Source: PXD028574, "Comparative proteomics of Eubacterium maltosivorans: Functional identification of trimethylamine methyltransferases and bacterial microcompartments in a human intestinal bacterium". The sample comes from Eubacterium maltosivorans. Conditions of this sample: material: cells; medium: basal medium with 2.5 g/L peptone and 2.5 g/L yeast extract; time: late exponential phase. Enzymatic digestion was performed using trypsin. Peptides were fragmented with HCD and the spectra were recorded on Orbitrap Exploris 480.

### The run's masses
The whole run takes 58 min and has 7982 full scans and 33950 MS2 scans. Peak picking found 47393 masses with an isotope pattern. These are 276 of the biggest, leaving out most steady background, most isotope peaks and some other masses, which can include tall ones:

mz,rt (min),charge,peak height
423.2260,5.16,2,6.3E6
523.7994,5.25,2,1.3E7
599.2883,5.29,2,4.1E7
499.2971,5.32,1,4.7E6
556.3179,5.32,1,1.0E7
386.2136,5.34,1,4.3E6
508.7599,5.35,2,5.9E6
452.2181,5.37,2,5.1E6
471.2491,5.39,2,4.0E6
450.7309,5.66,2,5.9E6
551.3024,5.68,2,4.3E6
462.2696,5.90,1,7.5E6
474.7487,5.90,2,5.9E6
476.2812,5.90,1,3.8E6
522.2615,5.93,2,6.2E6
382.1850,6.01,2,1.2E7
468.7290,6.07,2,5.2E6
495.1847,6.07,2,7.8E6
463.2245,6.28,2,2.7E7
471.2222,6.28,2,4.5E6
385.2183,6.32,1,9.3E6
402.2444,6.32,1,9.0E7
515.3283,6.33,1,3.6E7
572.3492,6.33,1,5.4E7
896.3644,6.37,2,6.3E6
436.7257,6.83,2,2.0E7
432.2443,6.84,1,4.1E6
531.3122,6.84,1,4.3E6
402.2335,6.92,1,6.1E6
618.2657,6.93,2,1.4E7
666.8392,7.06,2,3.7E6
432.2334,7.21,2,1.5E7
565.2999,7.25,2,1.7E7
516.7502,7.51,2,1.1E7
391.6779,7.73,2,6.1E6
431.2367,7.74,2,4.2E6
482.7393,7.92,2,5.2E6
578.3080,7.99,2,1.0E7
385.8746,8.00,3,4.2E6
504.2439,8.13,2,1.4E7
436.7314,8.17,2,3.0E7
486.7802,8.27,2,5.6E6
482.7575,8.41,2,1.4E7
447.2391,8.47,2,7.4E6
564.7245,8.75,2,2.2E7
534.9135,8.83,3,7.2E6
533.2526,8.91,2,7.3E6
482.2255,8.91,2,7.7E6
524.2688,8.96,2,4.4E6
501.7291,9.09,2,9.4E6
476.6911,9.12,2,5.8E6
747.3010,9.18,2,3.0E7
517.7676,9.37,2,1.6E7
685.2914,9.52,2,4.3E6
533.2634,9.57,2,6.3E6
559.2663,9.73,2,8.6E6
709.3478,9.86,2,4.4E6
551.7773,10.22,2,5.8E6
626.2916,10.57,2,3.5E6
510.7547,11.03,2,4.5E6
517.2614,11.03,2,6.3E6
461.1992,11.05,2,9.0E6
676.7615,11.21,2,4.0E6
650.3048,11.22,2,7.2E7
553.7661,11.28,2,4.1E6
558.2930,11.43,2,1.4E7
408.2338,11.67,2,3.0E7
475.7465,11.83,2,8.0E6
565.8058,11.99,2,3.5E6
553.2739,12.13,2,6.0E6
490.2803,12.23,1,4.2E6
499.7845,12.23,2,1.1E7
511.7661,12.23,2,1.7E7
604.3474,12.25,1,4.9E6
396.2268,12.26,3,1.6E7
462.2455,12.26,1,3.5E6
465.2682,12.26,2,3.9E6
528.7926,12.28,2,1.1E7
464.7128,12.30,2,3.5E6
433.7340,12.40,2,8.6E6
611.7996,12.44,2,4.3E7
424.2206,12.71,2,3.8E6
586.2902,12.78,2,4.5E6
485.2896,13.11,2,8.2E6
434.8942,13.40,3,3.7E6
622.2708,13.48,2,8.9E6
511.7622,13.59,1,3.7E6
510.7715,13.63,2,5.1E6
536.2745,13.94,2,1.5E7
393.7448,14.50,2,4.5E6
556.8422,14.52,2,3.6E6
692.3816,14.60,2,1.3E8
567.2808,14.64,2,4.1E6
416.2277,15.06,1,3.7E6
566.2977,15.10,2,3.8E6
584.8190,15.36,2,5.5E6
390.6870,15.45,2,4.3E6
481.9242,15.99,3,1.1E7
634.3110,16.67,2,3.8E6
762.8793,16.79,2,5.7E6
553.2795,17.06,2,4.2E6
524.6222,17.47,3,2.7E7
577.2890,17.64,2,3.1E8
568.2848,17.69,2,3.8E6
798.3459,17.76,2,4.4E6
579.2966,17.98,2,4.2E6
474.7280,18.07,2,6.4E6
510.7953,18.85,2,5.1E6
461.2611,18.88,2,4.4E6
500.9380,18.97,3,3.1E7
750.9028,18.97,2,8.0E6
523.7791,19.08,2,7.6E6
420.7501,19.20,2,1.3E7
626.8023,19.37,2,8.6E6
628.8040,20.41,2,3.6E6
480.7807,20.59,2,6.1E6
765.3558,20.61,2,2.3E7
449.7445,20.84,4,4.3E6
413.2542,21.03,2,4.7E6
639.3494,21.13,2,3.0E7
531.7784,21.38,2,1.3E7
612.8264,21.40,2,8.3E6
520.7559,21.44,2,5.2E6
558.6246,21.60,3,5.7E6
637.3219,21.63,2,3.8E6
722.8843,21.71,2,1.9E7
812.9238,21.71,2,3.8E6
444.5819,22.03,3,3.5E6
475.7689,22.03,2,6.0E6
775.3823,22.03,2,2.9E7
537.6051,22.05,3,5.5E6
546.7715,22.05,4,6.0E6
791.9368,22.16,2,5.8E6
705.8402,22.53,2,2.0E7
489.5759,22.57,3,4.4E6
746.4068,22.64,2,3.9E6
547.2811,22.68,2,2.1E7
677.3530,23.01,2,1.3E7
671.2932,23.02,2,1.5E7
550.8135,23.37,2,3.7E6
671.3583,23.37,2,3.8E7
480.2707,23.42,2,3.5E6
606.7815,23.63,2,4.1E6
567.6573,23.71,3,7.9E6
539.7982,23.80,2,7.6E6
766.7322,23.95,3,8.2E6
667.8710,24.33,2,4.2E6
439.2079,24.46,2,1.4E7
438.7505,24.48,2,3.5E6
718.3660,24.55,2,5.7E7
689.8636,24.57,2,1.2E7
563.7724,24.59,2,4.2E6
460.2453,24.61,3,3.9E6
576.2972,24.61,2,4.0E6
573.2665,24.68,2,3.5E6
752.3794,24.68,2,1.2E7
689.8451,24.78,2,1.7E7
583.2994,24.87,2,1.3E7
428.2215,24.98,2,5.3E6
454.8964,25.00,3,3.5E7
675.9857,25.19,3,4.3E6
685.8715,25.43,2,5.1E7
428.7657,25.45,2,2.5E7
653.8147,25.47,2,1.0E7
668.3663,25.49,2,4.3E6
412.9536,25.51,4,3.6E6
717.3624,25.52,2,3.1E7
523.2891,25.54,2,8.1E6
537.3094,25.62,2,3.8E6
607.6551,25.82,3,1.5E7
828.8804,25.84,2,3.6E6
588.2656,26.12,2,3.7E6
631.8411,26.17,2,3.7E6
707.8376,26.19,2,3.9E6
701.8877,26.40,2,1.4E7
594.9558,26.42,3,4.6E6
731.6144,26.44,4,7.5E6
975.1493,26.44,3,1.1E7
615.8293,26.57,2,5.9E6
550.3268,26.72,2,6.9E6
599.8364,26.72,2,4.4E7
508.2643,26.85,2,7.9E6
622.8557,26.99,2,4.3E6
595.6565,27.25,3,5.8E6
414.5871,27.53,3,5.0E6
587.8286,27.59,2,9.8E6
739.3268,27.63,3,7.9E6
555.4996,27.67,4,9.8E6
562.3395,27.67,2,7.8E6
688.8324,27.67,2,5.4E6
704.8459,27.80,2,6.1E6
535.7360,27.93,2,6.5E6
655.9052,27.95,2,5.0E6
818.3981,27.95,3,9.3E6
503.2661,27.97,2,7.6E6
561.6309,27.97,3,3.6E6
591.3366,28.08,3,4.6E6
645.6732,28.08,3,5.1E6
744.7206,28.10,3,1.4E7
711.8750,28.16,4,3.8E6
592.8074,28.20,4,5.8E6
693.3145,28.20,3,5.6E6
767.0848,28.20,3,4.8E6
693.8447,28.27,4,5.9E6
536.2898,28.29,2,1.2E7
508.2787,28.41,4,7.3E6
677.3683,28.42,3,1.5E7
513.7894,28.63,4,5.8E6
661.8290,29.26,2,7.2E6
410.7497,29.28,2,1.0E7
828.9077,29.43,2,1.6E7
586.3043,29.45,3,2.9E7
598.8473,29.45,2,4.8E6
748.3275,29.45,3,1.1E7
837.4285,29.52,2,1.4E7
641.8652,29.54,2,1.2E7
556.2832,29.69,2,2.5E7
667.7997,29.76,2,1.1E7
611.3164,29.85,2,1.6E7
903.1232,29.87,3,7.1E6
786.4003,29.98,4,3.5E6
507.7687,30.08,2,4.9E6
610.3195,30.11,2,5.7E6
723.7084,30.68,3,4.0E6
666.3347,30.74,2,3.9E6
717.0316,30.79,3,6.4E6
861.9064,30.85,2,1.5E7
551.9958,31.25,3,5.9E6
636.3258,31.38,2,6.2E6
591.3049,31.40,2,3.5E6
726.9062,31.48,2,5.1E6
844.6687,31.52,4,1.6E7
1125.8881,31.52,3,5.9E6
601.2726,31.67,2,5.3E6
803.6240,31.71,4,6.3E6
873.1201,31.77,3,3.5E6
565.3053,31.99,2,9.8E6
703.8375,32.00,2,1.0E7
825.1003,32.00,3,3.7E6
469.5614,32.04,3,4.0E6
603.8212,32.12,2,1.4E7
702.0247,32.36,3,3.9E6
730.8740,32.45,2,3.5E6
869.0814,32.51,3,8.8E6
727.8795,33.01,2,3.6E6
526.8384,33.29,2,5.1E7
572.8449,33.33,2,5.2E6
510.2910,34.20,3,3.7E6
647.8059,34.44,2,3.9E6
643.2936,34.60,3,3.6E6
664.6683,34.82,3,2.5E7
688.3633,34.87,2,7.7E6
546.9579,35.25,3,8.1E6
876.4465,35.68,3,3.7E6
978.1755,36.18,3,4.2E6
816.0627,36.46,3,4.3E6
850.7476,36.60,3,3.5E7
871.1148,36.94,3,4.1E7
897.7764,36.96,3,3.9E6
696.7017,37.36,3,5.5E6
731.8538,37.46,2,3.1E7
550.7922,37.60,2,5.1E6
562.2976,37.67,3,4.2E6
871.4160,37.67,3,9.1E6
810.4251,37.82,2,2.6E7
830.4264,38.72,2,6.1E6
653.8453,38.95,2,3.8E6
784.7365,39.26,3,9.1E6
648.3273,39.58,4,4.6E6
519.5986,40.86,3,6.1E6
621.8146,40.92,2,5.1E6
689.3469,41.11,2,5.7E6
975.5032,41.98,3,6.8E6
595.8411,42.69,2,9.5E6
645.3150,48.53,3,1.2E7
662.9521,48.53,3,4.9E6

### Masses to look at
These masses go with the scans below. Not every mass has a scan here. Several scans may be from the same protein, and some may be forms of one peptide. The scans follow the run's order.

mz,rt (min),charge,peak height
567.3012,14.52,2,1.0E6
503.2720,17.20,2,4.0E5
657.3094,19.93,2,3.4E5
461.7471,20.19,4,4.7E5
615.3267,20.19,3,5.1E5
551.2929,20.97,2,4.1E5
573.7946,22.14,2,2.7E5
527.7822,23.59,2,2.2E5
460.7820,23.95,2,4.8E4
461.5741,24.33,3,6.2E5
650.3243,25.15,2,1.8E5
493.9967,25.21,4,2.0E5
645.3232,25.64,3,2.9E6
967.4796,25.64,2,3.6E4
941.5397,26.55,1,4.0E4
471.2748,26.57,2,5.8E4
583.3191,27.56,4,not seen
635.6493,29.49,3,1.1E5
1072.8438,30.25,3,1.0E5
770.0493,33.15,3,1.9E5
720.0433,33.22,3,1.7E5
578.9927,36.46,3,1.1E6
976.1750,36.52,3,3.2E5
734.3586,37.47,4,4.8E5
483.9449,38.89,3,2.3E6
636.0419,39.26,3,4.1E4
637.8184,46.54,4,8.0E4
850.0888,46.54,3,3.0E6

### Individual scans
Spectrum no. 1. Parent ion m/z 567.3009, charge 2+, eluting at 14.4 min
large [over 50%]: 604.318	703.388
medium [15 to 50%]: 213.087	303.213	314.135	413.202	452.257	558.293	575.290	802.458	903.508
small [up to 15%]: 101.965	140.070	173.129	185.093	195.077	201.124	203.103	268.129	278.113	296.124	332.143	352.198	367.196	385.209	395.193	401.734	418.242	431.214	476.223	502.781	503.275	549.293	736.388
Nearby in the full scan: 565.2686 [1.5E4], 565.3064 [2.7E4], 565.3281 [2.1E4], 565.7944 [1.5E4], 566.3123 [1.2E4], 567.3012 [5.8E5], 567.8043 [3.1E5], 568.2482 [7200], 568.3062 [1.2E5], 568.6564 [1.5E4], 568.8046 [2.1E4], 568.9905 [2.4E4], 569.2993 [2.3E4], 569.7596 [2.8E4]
Shortlist:
#1 ETTVVWDRK 0.99
Fragment annotation:
y5 703.388
y4 604.318
y7 903.508
y6 802.458
b3-H2O 314.135
b4-H2O 413.202
prec-H2O²⁺ 558.293
y2 303.213
b2-H2O 213.087
y7²⁺ 452.257
a2 203.103
TV-CO internal 173.129
y3 418.242
y8²⁺ 502.781
b4 431.214
y5²⁺ 352.198
y6²⁺ 401.734
TV internal 201.124
b3 332.143

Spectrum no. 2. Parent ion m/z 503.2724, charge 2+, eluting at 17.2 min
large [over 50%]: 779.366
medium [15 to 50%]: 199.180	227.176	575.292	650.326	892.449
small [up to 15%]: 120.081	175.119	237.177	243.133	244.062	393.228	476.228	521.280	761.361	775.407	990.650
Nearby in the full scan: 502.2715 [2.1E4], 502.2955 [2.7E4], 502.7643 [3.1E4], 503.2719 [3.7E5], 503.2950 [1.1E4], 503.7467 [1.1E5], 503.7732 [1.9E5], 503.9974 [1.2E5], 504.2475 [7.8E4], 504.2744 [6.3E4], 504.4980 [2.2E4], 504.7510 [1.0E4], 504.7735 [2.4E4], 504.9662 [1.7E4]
Shortlist:
#1 ILEEQFAR 0.99
Fragment annotation:
y6 779.366
a2 199.180
y7 892.449
y5 650.326
b2 227.176
y4 521.280
immonium F 120.081
y1 175.119
y6-H2O 761.361
y3 393.228
LE internal 243.133

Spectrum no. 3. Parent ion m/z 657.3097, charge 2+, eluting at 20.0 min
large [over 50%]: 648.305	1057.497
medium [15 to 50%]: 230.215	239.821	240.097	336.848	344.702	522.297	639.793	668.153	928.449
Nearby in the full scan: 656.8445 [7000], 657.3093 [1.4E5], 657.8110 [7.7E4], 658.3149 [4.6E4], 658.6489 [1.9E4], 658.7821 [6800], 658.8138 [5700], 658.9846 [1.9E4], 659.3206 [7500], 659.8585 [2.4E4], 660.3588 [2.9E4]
Shortlist:
#1 QQEDYQAYIR 0.90
Fragment annotation:
prec-H2O²⁺ 648.305
y8 1057.497
y7 928.449
b2-NH3 240.097
y4 522.297

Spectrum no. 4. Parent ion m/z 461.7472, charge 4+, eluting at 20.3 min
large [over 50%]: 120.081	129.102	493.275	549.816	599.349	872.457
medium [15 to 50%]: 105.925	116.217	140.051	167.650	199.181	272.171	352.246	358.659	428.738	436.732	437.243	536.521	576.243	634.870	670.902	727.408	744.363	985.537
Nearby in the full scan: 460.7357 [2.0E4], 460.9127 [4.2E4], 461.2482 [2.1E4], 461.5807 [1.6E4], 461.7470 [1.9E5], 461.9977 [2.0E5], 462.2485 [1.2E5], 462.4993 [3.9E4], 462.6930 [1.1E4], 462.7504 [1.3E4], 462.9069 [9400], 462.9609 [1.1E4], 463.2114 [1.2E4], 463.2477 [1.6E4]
Shortlist:
#1 FDQNAAVLIKDDKNPR 0.99
Fragment annotation:
immonium F 120.081
y9²⁺ 549.816
y8²⁺ 493.275
y10²⁺ 599.349
y7 872.457
y7²⁺ 436.732
y11²⁺ 634.870
y6 744.363
y13²⁺ 727.408
y8 985.537
y2 272.171
b5 576.243

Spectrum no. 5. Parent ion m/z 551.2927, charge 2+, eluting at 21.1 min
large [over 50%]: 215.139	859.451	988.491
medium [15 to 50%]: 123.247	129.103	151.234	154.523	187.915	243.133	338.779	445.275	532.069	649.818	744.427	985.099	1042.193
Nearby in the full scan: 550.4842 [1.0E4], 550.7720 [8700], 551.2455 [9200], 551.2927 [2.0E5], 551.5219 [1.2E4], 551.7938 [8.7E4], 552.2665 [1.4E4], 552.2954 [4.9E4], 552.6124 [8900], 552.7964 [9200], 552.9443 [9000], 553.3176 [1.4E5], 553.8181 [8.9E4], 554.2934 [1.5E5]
Shortlist:
#1 IEDDALANLK 0.90
Fragment annotation:
y8 859.451
y9 988.491
a2 215.139
b2 243.133
y1-H2O 129.103
y4 445.275
y7 744.427

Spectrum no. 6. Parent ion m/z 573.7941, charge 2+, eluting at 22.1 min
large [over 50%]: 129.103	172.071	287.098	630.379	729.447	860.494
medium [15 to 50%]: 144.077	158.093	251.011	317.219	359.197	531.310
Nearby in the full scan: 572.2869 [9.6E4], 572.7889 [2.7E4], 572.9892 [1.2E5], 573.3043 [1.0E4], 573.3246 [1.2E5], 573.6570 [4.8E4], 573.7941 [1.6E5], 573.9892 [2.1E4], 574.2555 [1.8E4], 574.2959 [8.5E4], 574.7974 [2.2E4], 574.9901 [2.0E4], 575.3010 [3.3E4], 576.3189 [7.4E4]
Shortlist:
#1 NGDMVVVDGLK 0.99
Fragment annotation:
y7 729.447
y6 630.379
y1-H2O 129.103
b3 287.098
b2 172.071
y8 860.494
y5 531.310
a2 144.077
y3 317.219

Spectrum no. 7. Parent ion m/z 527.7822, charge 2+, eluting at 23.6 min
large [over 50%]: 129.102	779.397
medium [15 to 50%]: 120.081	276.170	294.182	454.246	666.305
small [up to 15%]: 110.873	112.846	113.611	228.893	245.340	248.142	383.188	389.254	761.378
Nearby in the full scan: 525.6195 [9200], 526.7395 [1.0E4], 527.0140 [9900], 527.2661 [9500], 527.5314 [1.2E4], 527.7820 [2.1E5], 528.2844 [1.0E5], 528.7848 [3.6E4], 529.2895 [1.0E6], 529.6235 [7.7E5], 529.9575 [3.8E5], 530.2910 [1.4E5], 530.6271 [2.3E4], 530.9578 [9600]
Shortlist:
#1 FKIGAEDFK 0.99
Fragment annotation:
y1-H2O 129.102
y7 779.397
y6 666.305
b2 276.170
immonium F 120.081
y2 294.182
y8²⁺ 454.246
b3 389.254
b7 761.378

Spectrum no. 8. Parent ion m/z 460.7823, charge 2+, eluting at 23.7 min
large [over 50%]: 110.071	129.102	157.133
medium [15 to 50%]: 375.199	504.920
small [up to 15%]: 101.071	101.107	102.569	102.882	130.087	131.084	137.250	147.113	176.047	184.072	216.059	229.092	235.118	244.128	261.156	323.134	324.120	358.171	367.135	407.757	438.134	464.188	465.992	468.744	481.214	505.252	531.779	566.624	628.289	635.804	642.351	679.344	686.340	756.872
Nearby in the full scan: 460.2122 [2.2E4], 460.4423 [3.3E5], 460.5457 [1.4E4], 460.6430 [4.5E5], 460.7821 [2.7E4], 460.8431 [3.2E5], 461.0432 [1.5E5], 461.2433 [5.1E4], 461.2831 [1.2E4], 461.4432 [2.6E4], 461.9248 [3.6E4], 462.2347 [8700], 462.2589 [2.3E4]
Shortlist: unidentified

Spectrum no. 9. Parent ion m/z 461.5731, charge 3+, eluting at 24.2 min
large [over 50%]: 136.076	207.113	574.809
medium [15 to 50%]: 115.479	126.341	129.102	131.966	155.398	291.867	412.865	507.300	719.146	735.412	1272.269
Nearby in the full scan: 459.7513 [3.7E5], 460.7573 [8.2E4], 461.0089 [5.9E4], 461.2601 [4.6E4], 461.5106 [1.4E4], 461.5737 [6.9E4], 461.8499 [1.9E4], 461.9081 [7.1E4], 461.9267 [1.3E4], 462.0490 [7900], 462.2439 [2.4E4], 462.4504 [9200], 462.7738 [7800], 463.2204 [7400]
Shortlist:
#1 AYGQEVLDGFRK 0.90
Fragment annotation:
immonium Y 136.076
a2 207.113
y10²⁺ 574.809
y1-H2O 129.102
y4 507.300
y6 735.412

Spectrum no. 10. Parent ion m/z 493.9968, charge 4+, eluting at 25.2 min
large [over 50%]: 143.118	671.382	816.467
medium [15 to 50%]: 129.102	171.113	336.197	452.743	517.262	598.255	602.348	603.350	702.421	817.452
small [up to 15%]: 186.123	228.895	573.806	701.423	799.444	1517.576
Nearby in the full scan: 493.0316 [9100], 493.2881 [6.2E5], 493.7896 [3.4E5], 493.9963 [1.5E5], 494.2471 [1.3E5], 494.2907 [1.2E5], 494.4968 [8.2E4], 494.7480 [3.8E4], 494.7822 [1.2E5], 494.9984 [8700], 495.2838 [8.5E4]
Shortlist:
#1 EGDKWPNIESANVAMRR 0.90
Fragment annotation:
y9²⁺ 517.262
y8²⁺ 452.743
b5-H2O 598.255
y7 817.452
y10²⁺ 573.806

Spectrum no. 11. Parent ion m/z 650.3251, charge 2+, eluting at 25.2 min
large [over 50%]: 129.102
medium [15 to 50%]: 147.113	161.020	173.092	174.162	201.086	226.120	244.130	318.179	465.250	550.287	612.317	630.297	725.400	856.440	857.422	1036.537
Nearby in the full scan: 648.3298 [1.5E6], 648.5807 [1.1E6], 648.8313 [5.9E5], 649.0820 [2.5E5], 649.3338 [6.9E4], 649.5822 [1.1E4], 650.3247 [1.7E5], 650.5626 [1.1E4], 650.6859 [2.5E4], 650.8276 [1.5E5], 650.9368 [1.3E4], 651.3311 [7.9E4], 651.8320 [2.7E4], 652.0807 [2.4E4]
Shortlist:
#1 AEDKMIFFGNK 0.99
Fragment annotation:
y1-H2O 129.102
y7 856.440
y5 612.317
y6 725.400
y1 147.113
y2-NH3 244.130
a2 173.092
y4 465.250
y3 318.179
y9²⁺ 550.287
b2 201.086

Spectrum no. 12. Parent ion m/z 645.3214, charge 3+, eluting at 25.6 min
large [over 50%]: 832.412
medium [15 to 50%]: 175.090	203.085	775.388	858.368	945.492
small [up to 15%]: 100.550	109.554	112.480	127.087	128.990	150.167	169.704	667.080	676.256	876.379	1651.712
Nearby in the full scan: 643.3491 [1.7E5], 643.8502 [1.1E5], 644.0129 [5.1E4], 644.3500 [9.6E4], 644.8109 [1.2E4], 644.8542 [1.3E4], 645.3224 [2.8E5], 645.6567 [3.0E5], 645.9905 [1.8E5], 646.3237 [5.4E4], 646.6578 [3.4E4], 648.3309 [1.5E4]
Shortlist:
#1 AMAESDAVTIIGGGDSAAAVK 0.90
Fragment annotation:
y10 832.412
y9 775.388
y11 945.492
b9-H2O 858.368
a2 175.090
b2 203.085
b9 876.379
b7 676.256

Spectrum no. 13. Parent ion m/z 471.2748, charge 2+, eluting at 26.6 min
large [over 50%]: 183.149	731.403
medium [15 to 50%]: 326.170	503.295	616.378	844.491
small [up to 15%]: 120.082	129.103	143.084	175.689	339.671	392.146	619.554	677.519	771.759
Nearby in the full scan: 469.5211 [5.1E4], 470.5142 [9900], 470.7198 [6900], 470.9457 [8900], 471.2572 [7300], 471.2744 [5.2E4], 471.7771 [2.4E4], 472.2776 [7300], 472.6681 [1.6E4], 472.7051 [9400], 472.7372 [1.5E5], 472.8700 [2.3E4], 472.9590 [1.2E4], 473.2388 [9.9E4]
Shortlist:
#1 PIDLSAVAR 0.99
Fragment annotation:
y7 731.403
a2 183.149
y8 844.491
y5 503.295
y6 616.378
b3 326.170

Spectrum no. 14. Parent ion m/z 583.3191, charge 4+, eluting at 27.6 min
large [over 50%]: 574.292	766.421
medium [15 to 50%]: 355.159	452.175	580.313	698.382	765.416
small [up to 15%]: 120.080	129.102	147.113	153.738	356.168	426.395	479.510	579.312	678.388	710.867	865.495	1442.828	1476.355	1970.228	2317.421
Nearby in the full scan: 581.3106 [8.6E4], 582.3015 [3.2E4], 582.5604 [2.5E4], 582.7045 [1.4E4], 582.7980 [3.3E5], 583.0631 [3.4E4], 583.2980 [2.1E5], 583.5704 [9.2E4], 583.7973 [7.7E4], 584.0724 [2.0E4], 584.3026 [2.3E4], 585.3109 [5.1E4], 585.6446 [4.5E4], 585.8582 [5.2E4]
Shortlist: none found

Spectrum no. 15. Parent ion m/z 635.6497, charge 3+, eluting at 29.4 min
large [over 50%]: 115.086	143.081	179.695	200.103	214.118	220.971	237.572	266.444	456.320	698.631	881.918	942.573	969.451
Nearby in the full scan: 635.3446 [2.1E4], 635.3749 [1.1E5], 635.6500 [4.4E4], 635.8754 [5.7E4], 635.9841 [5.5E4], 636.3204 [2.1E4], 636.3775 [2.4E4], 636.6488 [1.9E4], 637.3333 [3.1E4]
Shortlist:
#1 AAGMLLEHIGYMDEARK 0.60
#2 something unlisted 0.40
Fragment annotation:
y8 969.451
y15²⁺ 881.918
b3 200.103
b2 143.081
a2 115.086

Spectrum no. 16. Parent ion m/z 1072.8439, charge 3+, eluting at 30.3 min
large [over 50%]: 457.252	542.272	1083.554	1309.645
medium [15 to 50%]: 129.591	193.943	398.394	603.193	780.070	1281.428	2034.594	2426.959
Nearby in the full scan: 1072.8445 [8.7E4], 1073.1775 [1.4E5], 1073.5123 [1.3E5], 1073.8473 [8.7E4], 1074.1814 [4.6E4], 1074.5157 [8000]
Shortlist:
#1 EDAPVVSEIAEPAEAVANDPEPVEETAPQGR 0.60
#2 something unlisted 0.40
Fragment annotation:
y4 457.252
y12 1309.645
y10²⁺ 542.272
y10 1083.554

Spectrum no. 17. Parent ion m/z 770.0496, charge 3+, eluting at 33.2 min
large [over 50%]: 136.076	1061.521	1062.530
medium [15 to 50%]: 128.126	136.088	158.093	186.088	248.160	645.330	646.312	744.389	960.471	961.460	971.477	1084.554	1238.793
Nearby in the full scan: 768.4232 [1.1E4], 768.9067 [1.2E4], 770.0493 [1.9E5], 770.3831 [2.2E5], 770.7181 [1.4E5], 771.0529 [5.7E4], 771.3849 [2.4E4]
Shortlist:
#1 NASLNLDKDIYTSEVYSFTK 0.90
Fragment annotation:
immonium Y 136.076
y9+i 1062.530
y9 1061.521
b9 971.477
y8 960.471
y5 645.330
a2 158.093
b2 186.088
y6 744.389
y2 248.160
b10 1084.554

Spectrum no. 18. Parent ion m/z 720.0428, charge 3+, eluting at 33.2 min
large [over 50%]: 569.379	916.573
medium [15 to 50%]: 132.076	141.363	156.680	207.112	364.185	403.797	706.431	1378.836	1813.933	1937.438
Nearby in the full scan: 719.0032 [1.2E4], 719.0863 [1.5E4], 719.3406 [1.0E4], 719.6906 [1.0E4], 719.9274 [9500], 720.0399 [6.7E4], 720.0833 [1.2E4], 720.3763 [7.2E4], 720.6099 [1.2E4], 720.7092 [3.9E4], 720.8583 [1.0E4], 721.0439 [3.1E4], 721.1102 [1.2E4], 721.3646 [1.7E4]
Shortlist:
#1 MNQEVSYLYNPLHPAILR 0.60
#2 something unlisted 0.40
Fragment annotation:
y8 916.573
y5 569.379
y6 706.431
SYL internal 364.185

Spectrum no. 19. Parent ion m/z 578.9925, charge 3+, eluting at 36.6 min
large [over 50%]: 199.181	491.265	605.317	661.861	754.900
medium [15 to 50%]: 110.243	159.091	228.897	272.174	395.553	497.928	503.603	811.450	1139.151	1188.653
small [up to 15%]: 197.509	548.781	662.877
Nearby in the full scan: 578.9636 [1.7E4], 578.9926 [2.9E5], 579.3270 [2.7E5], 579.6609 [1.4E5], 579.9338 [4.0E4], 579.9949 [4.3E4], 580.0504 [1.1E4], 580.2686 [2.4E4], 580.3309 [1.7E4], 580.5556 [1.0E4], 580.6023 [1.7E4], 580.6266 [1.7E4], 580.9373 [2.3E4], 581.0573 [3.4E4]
Shortlist:
#1 LLWILDHVEGVRER 0.90
Fragment annotation:
y12²⁺ 754.900
y10²⁺ 605.317
a2 199.181
y8²⁺ 491.265
y11²⁺ 661.861
immonium W 159.091
y13²⁺ 811.450
y12³⁺ 503.603
y9²⁺ 548.781

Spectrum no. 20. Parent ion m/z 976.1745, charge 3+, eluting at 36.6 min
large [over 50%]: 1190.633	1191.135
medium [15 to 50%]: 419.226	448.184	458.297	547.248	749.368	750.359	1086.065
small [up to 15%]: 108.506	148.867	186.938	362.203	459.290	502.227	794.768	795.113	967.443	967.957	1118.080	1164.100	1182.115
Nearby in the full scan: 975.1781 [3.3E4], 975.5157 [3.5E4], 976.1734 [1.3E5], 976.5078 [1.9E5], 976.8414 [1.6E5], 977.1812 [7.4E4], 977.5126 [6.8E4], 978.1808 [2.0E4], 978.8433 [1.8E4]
Shortlist:
#1 ADFNVPLNEDGVITDDTRIQAALPTIK 0.60
#2 something unlisted 0.40
Fragment annotation:
y22²⁺+i 1191.135
y22²⁺ 1190.633
b4 448.184
y4 458.297
b5 547.248
y22-NH3²⁺ 1182.115

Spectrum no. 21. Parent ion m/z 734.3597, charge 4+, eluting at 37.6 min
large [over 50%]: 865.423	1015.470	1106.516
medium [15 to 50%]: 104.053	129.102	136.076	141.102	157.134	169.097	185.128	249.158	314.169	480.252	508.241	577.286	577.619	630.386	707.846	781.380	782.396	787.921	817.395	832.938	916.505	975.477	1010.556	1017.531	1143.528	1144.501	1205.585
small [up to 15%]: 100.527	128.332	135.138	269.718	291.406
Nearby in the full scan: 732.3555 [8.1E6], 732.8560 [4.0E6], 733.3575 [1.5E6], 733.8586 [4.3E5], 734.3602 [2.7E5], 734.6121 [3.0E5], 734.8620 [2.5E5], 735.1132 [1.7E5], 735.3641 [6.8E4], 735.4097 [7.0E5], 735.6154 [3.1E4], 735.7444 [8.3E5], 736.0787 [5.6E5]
Shortlist:
#1 KVPDTN(+0.98)GVYMVPAFTGLGAPHWDAYAR 0.80
#2 something unlisted 0.20
Fragment annotation:
y16²⁺ 865.423
y8 1015.470
b10 1106.516
y16³⁺+i 577.619
b9 975.477
y14²⁺ 781.380
immonium Y 136.076
y13²⁺ 707.846
b11 1205.585
PA internal 169.097
y16³⁺ 577.286
PA-CO internal 141.102
y10 1143.528
immonium M 104.053
y8²⁺ 508.241
y4 480.252

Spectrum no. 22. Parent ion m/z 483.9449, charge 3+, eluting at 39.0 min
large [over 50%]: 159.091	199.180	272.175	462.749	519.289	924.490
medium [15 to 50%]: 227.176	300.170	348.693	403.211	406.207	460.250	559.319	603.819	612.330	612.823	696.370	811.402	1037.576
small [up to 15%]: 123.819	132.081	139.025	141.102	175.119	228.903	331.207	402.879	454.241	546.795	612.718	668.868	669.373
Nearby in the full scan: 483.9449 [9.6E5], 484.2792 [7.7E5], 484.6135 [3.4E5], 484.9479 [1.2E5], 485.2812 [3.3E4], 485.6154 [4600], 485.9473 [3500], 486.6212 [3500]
Relative to scan 19, the neutral mass is about 285.14 Da lighter. Shifted by that mass, divided by the ion's charge: scan 19's y8²⁺ to 348.693 (y6²⁺ here), y9²⁺ to 406.207 (y7²⁺ here), y10²⁺ to 462.749 (y8²⁺ here), y11²⁺ to 519.289 (y9²⁺ here), y12²⁺ to 612.330 (y10²⁺ here).
Shortlist:
#1 LLWILDHVEGVR 0.99
Fragment annotation:
a2 199.180
y8 924.490
LW-CO internal 272.175
y9²⁺ 519.289
y8²⁺ 462.749
immonium W 159.091
y10-NH3²⁺ 603.819
y10²⁺ 612.330
LW internal 300.170
y7 811.402
y6 696.370
y5 559.319
y4 460.250
y6²⁺ 348.693
b2 227.176
y9 1037.576
y7²⁺ 406.207
y11²⁺+i 669.373
y3 331.207
y1 175.119
y8-NH3²⁺ 454.241
y11²⁺ 668.868

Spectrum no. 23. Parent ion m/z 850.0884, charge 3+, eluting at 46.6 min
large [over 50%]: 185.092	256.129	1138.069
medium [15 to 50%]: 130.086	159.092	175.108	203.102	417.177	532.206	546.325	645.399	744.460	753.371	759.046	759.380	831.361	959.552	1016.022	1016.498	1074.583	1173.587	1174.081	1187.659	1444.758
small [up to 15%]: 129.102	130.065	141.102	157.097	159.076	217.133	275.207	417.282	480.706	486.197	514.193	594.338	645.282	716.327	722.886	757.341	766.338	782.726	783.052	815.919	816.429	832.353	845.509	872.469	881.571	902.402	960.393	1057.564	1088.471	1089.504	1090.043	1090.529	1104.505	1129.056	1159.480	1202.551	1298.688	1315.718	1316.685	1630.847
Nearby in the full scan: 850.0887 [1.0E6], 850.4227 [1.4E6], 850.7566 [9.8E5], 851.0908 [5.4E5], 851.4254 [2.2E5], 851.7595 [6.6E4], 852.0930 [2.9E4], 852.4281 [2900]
Shortlist:
#1 TTAPFGDDLWEQIDNTVVEAAKK 0.99
Fragment annotation:
b2-H2O 185.092
y20²⁺ 1138.069
b3-H2O 256.129
y10 1074.583
y20³⁺+i 759.380
y6 645.399
y21²⁺+i 1174.081
b2 203.102
y5 546.325
y18²⁺ 1016.022
y9 959.552
y11 1187.659
a2 175.108
immonium W 159.092
PFGDD internal 532.206
y7 744.460
PFGD internal 417.177
y1-NH3 130.086
y13 1444.758
y21²⁺ 1173.587
y20³⁺ 759.046
y4 417.282
y1-H2O 129.102
y12 1315.718
y8 845.509
y2 275.207
y14²⁺ 815.919
y14 1630.847
y12-NH3 1298.688
y20-H2O²⁺ 1129.056
y21³⁺ 782.726
b10 1104.505
y10-NH3 1057.564
y11²⁺ 594.338
y15²⁺ 872.469
y13²⁺ 722.886

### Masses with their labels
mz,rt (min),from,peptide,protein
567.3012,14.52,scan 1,ETTVVWDRK,glpK
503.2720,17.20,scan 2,ILEEQFAR,Isocitrate/isopropylmalate dehydrogenase family protein (A0A4P9C3U4)
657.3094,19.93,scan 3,QQEDYQAYIR,ptsP
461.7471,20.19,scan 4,FDQNAAVLIKDDKNPR,rplN
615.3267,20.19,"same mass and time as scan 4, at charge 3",FDQNAAVLIKDDKNPR,rplN
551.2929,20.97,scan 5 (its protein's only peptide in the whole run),IEDDALANLK,Acyl carrier protein (A0A4P9C3Z9) (rests on one peptide)
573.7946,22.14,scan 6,NGDMVVVDGLK,ptsP
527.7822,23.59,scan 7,FKIGAEDFK,Phosphomannomutase/phosphoglucomutase (A0A4P9CDA5)
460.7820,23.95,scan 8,unknown,-
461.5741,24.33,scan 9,AYGQEVLDGFRK,Phosphomannomutase/phosphoglucomutase (A0A4P9CDA5)
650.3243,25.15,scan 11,AEDKMIFFGNK,Type 1 encapsulin shell protein (A0A4P9C5Y2)
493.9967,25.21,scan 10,EGDKWPNIESANVAMRR,Isocitrate/isopropylmalate dehydrogenase family protein (A0A4P9C3U4)
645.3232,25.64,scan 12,AMAESDAVTIIGGGDSAAAVK,pgk
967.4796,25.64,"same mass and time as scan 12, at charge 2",AMAESDAVTIIGGGDSAAAVK,pgk
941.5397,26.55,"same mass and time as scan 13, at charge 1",PIDLSAVAR,Type 1 encapsulin shell protein (A0A4P9C5Y2)
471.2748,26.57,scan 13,PIDLSAVAR,Type 1 encapsulin shell protein (A0A4P9C5Y2)
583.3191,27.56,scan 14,unknown,-
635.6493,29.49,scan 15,AAGMLLEHIGYMDEARK (uncertain),"Isocitrate/isopropylmalate dehydrogenase family protein (A0A4P9C3U4), if the peptide is right"
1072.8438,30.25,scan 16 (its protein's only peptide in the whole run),EDAPVVSEIAEPAEAVANDPEPVEETAPQGR (uncertain),"Uncharacterized protein (A0A4P9CEX6), if the peptide is right (rests on one peptide)"
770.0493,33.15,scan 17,NASLNLDKDIYTSEVYSFTK,xpt
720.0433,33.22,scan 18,MNQEVSYLYNPLHPAILR (uncertain),"ptsP, if the peptide is right"
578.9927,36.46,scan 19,LLWILDHVEGVRER,glpK
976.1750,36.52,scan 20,ADFNVPLNEDGVITDDTRIQAALPTIK (uncertain),"pgk, if the peptide is right"
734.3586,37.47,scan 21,KVPDTN(+0.98)GVYMVPAFTGLGAPHWDAYAR (uncertain),"glpK, if the peptide is right"
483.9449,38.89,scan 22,LLWILDHVEGVR,glpK
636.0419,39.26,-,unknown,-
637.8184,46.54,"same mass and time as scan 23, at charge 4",TTAPFGDDLWEQIDNTVVEAAKK,Type 1 encapsulin shell protein (A0A4P9C5Y2)
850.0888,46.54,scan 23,TTAPFGDDLWEQIDNTVVEAAKK,Type 1 encapsulin shell protein (A0A4P9C5Y2)

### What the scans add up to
- Scans 1, 19 and 22: 3 peptides of Glycerol kinase (glpK, A0A4P9C9B7). These scans cover residues 84-92 and 142-155 of its 498 residues. Scan 21 may belong here too.
- Scans 2 and 10: 2 peptides of Isocitrate/isopropylmalate dehydrogenase family protein (CPZ25_000985, A0A4P9C3U4). These scans cover residues 19-26 and 124-140 of its 401 residues. Scan 15 may belong here too.
- Scans 3 and 6: 2 peptides of Phosphoenolpyruvate-protein phosphotransferase (ptsP, A0A4P9CE02). These scans cover residues 213-223 and 241-250 of its 577 residues. Scan 18 may belong here too.
- Scans 7 and 9: 2 peptides of Phosphomannomutase/phosphoglucomutase (CPZ25_015440, A0A4P9CDA5). These scans cover residues 402-422 of its 495 residues.
- Scans 11, 13 and 23: 3 peptides of Type 1 encapsulin shell protein (CPZ25_005460, A0A4P9C5Y2). These scans cover residues 7-29, 99-107 and 115-125 of its 269 residues.